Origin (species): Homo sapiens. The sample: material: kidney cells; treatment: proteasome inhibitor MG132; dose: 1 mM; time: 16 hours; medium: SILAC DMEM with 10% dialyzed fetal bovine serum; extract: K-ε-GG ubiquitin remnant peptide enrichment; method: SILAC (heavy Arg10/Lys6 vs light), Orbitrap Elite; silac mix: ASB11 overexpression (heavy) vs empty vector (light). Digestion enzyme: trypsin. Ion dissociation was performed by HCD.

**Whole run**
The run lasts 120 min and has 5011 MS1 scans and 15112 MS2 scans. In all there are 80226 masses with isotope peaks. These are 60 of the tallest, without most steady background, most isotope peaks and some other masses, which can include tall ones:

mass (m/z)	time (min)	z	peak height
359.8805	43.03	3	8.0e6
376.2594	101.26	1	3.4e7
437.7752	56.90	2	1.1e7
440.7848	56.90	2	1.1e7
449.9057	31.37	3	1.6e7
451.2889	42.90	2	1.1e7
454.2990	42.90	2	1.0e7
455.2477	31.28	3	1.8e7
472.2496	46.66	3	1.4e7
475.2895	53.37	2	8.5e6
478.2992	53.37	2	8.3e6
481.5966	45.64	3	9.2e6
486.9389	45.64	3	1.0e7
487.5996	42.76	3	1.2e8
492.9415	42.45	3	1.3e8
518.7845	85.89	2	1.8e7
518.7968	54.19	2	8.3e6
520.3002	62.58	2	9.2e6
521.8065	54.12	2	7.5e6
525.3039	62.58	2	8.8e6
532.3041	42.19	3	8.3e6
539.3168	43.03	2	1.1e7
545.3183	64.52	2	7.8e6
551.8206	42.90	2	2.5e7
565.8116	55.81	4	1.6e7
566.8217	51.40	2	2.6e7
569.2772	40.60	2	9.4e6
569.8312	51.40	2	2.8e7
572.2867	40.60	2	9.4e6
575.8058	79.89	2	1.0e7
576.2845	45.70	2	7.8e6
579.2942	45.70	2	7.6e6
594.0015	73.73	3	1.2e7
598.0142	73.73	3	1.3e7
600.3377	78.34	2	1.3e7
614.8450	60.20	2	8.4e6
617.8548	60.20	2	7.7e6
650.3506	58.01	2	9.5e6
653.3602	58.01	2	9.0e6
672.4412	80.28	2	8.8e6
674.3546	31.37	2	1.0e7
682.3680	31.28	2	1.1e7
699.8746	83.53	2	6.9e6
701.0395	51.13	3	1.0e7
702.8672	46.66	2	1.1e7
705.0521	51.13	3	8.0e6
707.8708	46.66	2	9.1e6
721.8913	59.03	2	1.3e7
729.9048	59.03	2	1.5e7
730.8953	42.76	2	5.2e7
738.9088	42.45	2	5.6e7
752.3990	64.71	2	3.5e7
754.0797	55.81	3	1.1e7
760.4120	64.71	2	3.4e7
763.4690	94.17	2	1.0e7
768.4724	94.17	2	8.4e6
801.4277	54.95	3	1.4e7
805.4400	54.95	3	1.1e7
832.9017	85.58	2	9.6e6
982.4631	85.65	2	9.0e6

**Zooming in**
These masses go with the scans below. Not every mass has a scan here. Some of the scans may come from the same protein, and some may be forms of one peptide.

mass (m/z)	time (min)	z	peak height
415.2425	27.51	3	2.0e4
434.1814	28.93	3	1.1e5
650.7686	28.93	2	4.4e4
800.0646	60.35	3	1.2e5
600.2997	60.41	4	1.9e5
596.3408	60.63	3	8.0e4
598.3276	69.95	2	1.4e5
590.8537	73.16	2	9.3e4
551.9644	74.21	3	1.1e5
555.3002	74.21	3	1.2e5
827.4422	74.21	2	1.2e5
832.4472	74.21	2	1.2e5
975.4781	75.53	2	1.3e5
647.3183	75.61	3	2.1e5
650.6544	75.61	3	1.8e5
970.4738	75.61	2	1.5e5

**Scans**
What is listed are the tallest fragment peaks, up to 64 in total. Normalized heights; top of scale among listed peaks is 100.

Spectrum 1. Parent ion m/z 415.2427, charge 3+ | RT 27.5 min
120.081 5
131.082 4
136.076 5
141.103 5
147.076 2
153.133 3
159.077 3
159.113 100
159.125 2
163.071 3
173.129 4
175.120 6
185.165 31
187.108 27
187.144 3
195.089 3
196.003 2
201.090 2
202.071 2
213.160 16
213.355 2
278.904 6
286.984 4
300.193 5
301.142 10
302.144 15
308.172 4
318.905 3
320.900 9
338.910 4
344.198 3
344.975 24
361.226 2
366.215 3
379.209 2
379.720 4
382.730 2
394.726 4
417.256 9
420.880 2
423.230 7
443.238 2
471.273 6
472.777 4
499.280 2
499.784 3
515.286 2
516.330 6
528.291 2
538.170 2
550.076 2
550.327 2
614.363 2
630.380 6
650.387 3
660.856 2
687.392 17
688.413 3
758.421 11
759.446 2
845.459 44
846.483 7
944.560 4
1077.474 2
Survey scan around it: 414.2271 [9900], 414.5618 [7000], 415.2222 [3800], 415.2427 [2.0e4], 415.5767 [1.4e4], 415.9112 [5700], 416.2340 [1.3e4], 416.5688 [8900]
Interpretation: SVLVSAGNVK(gg)R
Confidence in the match: 99%
Source protein: Cytoplasmic dynein 1 heavy chain 1 (DYNC1H1, Q14204)
Peak labels:
a2 159.113
y7 845.459
int VL-CO 185.165
b2 187.108
y5 687.392
int VL 213.160
y6 758.421
y2 417.256
y7(2+) 423.230
y4 630.380
y1 175.120
y3 516.330
b3 300.193
int SA-CO 131.082
y6(2+) 379.720
y8 944.560
y8(2+) 472.777
int SA 159.077
y5(2+) 344.198
b7 614.363

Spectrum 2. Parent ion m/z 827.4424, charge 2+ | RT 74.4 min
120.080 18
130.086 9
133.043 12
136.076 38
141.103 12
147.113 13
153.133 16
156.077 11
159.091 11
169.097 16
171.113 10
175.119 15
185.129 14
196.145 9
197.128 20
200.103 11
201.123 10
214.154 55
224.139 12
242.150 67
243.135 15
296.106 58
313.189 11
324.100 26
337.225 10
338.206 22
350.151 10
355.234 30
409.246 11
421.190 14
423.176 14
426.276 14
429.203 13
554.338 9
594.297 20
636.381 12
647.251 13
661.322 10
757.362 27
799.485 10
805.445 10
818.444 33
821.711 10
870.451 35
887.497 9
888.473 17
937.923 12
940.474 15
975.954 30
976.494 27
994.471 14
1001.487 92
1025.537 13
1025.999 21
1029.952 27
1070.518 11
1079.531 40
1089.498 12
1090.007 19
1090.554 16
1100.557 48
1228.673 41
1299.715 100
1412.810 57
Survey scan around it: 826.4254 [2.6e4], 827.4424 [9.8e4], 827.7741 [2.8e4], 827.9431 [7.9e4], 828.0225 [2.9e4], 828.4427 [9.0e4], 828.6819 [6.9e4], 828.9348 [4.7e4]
Interpretation: QLIAQVMLYSQGFR
Confidence in the match: 99%
Source protein: Cytoplasmic dynein 1 heavy chain 1 (DYNC1H1, Q14204)
Peak labels:
y8 1001.487
b2 242.150
a2 214.154
y9 1100.557
imm. Y 136.076
y7 870.451
precursor-H2O(2+) 818.444
b3 355.234
y6 757.362
b3-NH3 338.206
y5 594.297
imm. F 120.080
y1 175.119
b4 426.276
b2-H2O 224.139
b4-NH3 409.246
int IAQ 313.189
b3-H2O 337.225

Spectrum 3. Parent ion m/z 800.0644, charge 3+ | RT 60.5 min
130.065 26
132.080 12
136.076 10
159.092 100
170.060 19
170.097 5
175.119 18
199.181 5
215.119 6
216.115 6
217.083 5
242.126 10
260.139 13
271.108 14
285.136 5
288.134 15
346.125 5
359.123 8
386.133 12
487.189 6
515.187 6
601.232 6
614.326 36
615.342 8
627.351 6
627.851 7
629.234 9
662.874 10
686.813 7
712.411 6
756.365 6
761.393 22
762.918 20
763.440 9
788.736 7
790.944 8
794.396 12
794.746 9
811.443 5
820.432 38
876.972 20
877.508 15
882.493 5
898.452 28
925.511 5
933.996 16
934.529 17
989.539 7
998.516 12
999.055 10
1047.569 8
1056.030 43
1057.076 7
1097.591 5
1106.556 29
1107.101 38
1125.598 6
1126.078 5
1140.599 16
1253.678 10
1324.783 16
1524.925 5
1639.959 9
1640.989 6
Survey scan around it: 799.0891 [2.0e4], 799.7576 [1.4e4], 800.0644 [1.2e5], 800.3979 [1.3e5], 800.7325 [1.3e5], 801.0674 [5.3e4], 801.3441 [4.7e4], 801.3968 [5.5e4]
Interpretation: WTDENIDTVALK(gg)HFPNIDR
Confidence in the match: 99%
Source protein: Cytoplasmic dynein 1 heavy chain 1 (DYNC1H1, Q14204)
Peak labels:
imm. W 159.092
y17(2+) 1056.030
y13(2+) 820.432
y5 614.326
y18(2+) 1106.556
y7 898.452
y6 761.393
y14(2+) 876.972
y12(2+) 762.918
y1 175.119
y15(2+) 933.996
y8 1140.599
b2 288.134
a2 260.139
precursor-NH3(3+) 794.396
y9 1253.678
int DEN 359.123
y9(2+) iso1 627.851
y9(2+) 627.351
int TD 217.083
int HF 285.136
int TDE 346.125

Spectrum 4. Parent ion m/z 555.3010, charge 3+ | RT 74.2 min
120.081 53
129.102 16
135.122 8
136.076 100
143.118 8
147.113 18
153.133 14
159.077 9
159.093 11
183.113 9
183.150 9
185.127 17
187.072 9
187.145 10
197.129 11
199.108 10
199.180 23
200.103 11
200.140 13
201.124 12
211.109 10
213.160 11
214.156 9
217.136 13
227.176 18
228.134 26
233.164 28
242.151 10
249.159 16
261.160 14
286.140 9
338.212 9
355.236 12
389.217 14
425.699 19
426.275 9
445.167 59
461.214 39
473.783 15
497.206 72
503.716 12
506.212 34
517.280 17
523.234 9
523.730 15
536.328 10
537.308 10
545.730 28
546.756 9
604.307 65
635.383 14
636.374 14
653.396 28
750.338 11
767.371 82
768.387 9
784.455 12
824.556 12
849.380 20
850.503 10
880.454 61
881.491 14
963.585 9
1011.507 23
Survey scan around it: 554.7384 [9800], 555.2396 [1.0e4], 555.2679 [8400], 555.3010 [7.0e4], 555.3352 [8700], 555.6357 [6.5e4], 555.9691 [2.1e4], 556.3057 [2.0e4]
Relative to scan 2, the neutral mass is about 10.01 Da heavier. Recurring here: that scan's b2, b3 and b4. Shifted by that mass: that scan's y1 to 185.127, y5 to 604.307, y6 to 767.371, y7 to 880.454, y8 to 1011.507.
Interpretation: QLIAQVMLYSQGFR(+10)
Confidence in the match: 99%
Source protein: Cytoplasmic dynein 1 heavy chain 1 (DYNC1H1, Q14204)
Peak labels:
imm. Y 136.076
y6 767.371
y5 604.307
y7 880.454
imm. F 120.081
b6 653.396
int QV 228.134
int LI-CO 199.180
y8 1011.507
int LI 227.176
y4 517.280
y1 185.127
y3 389.217
b6-H2O 635.383
b6-NH3 636.374
int QV-CO 200.140
b3 355.236
b7 784.455
int AQ 200.103
y6-NH3 750.338
b5-NH3 537.308
b2 242.151
b5-H2O 536.328
b3-NH3 338.212
a2 214.156
y6 iso1 768.387
b4 426.275

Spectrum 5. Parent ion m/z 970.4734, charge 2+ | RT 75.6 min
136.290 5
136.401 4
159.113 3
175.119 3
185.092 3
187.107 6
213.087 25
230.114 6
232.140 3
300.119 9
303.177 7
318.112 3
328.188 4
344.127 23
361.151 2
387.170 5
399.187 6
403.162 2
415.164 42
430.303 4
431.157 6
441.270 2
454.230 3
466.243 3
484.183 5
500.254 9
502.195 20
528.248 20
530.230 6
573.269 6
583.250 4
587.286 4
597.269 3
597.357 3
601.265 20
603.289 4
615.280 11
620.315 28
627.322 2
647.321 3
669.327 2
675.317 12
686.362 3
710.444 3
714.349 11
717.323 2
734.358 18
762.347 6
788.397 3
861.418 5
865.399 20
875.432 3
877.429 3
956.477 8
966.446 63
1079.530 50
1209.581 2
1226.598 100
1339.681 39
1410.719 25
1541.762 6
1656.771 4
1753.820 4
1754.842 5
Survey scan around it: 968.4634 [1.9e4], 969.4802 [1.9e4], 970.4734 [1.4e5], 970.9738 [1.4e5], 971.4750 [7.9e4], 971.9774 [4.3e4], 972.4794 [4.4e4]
Interpretation: VSPDMAIFITMNPGYAGR
Confidence in the match: 99%
Source protein: Cytoplasmic dynein 1 heavy chain 1 (DYNC1H1, Q14204)
Peak labels:
y11 1226.598
y9 966.446
y10 1079.530
int PDMA 415.164
y12 1339.681
y6 620.315
int PD 213.087
y13 1410.719
int PDM 344.127
b6 601.265
int PDMAI 528.248
y8 865.399
y7 734.358
int PDMAIF 675.317
b7 714.349
int SPD 300.119
y3 303.177
y14 1541.762
b5 530.230
b2 187.107
b4 399.187
int SPDM 431.157
a6 573.269
b8 861.418
y6-NH3 603.289
b6-H2O 583.250
y2 232.140
y1 175.119
int DMA 318.112
a2 159.113
y4 466.243
a7 686.362
int SP 185.092
y16(2+) 877.429
y11-NH3 1209.581

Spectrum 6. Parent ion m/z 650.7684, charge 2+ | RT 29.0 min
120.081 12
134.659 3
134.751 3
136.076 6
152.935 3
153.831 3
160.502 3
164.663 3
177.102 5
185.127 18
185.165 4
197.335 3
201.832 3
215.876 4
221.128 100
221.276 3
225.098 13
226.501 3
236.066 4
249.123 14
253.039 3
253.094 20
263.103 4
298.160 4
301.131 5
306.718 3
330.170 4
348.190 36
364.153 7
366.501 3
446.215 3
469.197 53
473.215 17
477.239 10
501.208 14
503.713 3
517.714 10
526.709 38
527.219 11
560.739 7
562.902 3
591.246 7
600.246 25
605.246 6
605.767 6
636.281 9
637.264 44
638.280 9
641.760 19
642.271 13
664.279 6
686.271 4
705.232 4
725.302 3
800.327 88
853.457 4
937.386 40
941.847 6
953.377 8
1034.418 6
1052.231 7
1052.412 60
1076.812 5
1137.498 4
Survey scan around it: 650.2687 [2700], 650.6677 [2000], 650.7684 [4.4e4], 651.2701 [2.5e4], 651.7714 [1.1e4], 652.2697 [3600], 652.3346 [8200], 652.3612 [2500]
Interpretation: TFDHYC(cam)EYR(+10)
Confidence in the match: 99%
Source protein: Cytoplasmic dynein 1 heavy chain 1 (DYNC1H1, Q14204)
Peak labels:
a2 221.128
y5 800.327
y7 1052.412
y6(2+) 469.197
y4 637.264
y6 937.386
y7(2+) 526.709
y2 348.190
y8(2+) 600.246
int DH 253.094
precursor-H2O(2+) 641.760
y1 185.127
a4 473.215
b2 249.123
b4 501.208
int DH-CO 225.098
precursor-H2O(2+) iso1 642.271
imm. F 120.081
y7(2+) iso1 527.219
y3 477.239
a5 636.281
y8-H2O(2+) 591.246
b3 364.153
imm. Y 136.076
b5 664.279
int HY 301.131
int FD 263.103

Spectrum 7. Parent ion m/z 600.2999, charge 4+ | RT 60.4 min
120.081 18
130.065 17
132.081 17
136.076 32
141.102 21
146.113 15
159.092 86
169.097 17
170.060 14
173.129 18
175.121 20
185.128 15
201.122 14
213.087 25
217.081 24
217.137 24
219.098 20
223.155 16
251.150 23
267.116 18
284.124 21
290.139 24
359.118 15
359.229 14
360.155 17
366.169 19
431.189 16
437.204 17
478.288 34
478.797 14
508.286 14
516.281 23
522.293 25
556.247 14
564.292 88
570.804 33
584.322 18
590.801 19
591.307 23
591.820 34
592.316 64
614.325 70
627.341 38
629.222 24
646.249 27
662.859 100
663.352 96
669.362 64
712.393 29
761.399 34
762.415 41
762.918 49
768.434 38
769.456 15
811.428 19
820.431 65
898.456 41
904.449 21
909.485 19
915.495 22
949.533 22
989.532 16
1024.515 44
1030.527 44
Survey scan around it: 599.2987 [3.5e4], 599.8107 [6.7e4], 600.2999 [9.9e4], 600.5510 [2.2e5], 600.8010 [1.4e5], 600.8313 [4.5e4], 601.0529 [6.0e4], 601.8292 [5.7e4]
Same neutral mass as scan 3, at another charge and at about the same time. Recurring here: that scan's y1, y5, y6, y7, y9(2+), y12(2+) and y13(2+).
Interpretation: WTDENIDTVALK(gg)HFPNIDR
Confidence in the match: 99%
Source protein: Cytoplasmic dynein 1 heavy chain 1 (DYNC1H1, Q14204)
Peak labels:
y10(2+) 662.859
y10(2+) iso1 663.352
imm. W 159.092
y5 614.325
y13(2+) 820.431
y12(2+) 762.918
y7 898.456
y9(2+) 627.341
y6 761.399
y8(2+) 570.804
y11(2+) 712.393
b5 646.249
b5-NH3 629.222
y1 175.121
y13-H2O(2+) 811.428
imm. F 120.081
int DEN 359.118

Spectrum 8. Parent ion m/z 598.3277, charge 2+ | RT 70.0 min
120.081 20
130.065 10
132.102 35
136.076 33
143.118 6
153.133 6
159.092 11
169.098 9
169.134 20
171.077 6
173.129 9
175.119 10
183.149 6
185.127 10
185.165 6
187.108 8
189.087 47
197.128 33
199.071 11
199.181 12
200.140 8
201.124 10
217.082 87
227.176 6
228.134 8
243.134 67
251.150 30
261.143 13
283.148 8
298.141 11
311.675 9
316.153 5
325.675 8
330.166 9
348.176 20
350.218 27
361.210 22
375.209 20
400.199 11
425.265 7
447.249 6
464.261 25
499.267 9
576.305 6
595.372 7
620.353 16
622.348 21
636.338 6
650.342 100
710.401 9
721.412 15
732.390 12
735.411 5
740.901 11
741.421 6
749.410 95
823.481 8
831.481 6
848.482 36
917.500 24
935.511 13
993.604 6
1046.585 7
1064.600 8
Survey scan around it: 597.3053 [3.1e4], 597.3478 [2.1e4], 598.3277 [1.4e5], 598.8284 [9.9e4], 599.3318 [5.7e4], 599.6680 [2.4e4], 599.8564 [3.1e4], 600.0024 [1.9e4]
Interpretation: LHVNWVVSEL
Confidence in the match: 99%
Source protein: Cytoplasmic dynein 1 heavy chain 1 (DYNC1H1, Q14204)
Peak labels:
b5 650.342
b6 749.410
int SE 217.082
y2-H2O 243.134
int SE-CO 189.087
b7 848.482
y1 132.102
b2 251.150
b3 350.218
b4 464.261
b8-H2O 917.500
a5 622.348
b6(2+) 375.209
y3 348.176
a6 721.412
y2 261.143
b8 935.511
y6 732.390
int VNW 400.199
imm. W 159.092
int VSE-H2O 298.141
int SE-H2O 199.071
int VNWV 499.267
y3-H2O 330.166
int VS-H2O 169.098
int VS 187.108
b5(2+) 325.675
y4 447.249
int VSE 316.153

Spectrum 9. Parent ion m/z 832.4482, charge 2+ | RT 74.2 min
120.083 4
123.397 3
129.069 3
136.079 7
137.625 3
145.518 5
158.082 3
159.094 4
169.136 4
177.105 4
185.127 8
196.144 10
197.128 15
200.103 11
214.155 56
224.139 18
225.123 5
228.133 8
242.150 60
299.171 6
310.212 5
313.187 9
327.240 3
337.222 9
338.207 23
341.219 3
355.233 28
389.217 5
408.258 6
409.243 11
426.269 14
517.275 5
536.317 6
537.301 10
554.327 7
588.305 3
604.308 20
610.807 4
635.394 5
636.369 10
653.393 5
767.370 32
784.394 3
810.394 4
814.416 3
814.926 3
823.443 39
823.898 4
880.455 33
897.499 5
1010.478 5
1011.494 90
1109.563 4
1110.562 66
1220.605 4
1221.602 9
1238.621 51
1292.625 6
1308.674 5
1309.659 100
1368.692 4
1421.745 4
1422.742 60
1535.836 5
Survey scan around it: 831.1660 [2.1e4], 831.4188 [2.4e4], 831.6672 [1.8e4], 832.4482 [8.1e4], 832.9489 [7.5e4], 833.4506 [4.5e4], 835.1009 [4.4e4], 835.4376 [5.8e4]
Same neutral mass as scan 4, at another charge and at about the same time. The peaks in common include that scan's b6, y1, y3, y4, y5, y6, y7 and y8.
Interpretation: QLIAQVMLYSQGFR(+10)
Confidence in the match: 99%
Source protein: Cytoplasmic dynein 1 heavy chain 1 (DYNC1H1, Q14204)
Peak labels:
y11 1309.659
y8 1011.494
y9 1110.562
b2 242.150
y12 1422.742
a2 214.155
y10 1238.621
precursor-H2O(2+) 823.443
y7 880.455
y6 767.370
b3 355.233
b3-NH3 338.207
y5 604.308
b2-H2O 224.139
b4 426.269
int AQ 200.103
b4-NH3 409.243
b5-NH3 537.301
b6-NH3 636.369
int IAQ 313.187
b3-H2O 337.222
y10-NH3 1221.602
y1 185.127
int QV 228.133
b5 554.327
b4-H2O 408.258
y11-NH3 1292.625
b5-H2O 536.317
int AQV 299.171
y3 389.217
y13 1535.836
b6 653.393
y4 517.275
b2-NH3 225.123
y10-H2O(2+) 610.807
y10-H2O 1220.605
a3 327.240

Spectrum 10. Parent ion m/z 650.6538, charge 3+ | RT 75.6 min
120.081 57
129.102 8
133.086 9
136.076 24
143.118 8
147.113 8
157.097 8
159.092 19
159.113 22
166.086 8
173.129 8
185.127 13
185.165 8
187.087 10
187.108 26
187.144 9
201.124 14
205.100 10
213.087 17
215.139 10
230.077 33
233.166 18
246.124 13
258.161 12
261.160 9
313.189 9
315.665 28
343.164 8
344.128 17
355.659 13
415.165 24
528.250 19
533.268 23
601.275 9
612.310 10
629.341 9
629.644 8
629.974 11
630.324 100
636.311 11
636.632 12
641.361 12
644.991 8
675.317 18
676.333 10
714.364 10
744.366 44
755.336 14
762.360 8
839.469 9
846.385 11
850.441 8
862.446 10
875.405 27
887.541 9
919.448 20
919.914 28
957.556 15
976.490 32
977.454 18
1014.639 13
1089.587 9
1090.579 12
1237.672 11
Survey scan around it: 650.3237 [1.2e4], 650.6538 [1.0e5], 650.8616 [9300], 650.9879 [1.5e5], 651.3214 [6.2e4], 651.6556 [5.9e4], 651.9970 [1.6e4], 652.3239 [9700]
Relative to scan 5, this peptide measures about 10.01 Da heavier. Shared peaks include scan 5's b2, b6 and b7. Moved by the same mass: scan 5's y1 to 185.127, y3 to 313.189, y6 to 630.324, y7 to 744.366, y8 to 875.405.
Interpretation: VSPDMAIFITMNPGYAGR(+10)
Confidence in the match: 99%
Source protein: Cytoplasmic dynein 1 heavy chain 1 (DYNC1H1, Q14204)
Peak labels:
y6 630.324
imm. F 120.081
y7 744.366
y6(2+) 315.665
y8 875.405
b2 187.108
int PDMA 415.165
imm. Y 136.076
y5 533.268
a2 159.113
int PDMAI 528.250
int PDMAIF 675.317
int IF-CO 233.166
int PD 213.087
int PDM 344.128
y1 185.127
int IT 215.139
b7 714.364
int IF 261.160
y3 313.189
int IT-CO 187.144
b6 601.275
precursor-NH3(3+) 644.991
y3(2+) 157.097

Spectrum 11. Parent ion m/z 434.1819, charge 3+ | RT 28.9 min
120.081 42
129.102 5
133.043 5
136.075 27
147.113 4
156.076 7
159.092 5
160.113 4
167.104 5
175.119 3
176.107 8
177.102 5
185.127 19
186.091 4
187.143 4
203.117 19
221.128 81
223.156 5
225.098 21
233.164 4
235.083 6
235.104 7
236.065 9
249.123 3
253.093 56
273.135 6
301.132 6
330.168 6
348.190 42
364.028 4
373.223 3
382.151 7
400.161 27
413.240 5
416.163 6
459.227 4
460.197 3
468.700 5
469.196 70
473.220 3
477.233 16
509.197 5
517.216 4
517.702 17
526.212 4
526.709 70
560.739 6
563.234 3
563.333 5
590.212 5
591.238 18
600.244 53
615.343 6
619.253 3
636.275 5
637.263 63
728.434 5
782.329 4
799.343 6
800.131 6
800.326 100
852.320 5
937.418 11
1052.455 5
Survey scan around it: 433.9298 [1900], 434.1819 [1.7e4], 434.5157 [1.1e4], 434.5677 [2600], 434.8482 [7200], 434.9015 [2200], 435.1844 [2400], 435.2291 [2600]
Same neutral mass as scan 6, in a different charge state and at about the same time. Recurring here: that scan's y1, y2, y3, y4, y5, y6(2+), y7(2+) and y8(2+).
Interpretation: TFDHYC(cam)EYR(+10)
Confidence in the match: 99%
Source protein: Cytoplasmic dynein 1 heavy chain 1 (DYNC1H1, Q14204)
Peak labels:
y5 800.326
a2 221.128
y7(2+) 526.709
y6(2+) 469.196
y4 637.263
int DH 253.093
y8(2+) 600.244
y2 348.190
imm. F 120.081
imm. Y 136.075
int FDH 400.161
int DH-CO 225.098
y1 185.127
y8-H2O(2+) 591.238
y7-H2O(2+) 517.702
y3 477.233
int HY 301.132
int HY-CO 273.135
imm. C(cam) 133.043
y3-H2O 459.227
y4-H2O 619.253
b2 249.123

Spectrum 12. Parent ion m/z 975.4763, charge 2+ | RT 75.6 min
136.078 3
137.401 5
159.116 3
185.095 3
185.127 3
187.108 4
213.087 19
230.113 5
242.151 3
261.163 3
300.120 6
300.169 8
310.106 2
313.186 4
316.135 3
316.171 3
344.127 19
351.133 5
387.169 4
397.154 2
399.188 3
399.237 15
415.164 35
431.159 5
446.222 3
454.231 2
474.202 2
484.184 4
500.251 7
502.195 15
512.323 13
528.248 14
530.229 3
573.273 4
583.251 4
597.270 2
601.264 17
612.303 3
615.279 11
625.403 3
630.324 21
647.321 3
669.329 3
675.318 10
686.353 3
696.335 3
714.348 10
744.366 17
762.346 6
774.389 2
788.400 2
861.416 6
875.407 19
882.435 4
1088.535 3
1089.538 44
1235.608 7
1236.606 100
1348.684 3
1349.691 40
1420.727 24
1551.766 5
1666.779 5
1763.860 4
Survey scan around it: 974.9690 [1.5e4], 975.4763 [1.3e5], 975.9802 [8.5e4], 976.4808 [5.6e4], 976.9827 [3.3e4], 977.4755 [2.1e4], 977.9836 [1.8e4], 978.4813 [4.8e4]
Same neutral mass as scan 10, at another charge and at about the same time. Recurring here: that scan's b2, b6, b7, y1, y3, y6, y7 and y8.
Interpretation: VSPDMAIFITMNPGYAGR(+10)
Confidence in the match: 99%
Source protein: Cytoplasmic dynein 1 heavy chain 1 (DYNC1H1, Q14204)
Peak labels:
y11 1236.606
y10 1089.538
y12 1349.691
int PDMA 415.164
y13 1420.727
y6 630.324
y8 875.407
int PD 213.087
int PDM 344.127
b6 601.264
y7 744.366
int PDMAI 528.248
b7 714.348
int PDMAIF 675.318
b8 861.416
int SPD 300.120
int SPDM 431.159
y14 1551.766
y16 1763.860
a6 573.273
y3 313.186
y16(2+) 882.435
b6-H2O 583.251
b2 187.108
b4 399.188
y1 185.127
b5 530.229
a7 686.353
int IF 261.163
int MAI 316.171
y2 242.151
int SP 185.095
b7-H2O 696.335

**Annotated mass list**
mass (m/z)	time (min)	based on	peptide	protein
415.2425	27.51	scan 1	SVLVSAGNVK(gg)R	DYNC1H1
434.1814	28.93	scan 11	TFDHYC(cam)EYR(+10)	DYNC1H1
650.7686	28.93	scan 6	TFDHYC(cam)EYR(+10)	DYNC1H1
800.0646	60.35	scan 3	WTDENIDTVALK(gg)HFPNIDR	DYNC1H1
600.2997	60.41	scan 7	WTDENIDTVALK(gg)HFPNIDR	DYNC1H1
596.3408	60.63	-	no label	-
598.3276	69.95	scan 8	LHVNWVVSEL	DYNC1H1
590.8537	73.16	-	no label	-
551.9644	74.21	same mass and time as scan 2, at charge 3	QLIAQVMLYSQGFR	DYNC1H1
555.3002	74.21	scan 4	QLIAQVMLYSQGFR(+10)	DYNC1H1
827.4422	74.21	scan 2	QLIAQVMLYSQGFR	DYNC1H1
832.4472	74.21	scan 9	QLIAQVMLYSQGFR(+10)	DYNC1H1
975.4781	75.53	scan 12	VSPDMAIFITMNPGYAGR(+10)	DYNC1H1
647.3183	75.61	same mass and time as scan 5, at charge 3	VSPDMAIFITMNPGYAGR	DYNC1H1
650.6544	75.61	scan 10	VSPDMAIFITMNPGYAGR(+10)	DYNC1H1
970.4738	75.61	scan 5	VSPDMAIFITMNPGYAGR	DYNC1H1

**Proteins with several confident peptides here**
- Scans 1, 2, 3, 4, 5, 6, 7, 8, 9, 10, 11 and 12: 6 peptides of Cytoplasmic dynein 1 heavy chain 1 (DYNC1H1, Q14204). These scans cover residues 1420-1429, 2008-2025, 2047-2060, 2095-2105, 2634-2642 and 2845-2863 of its 4646 residues.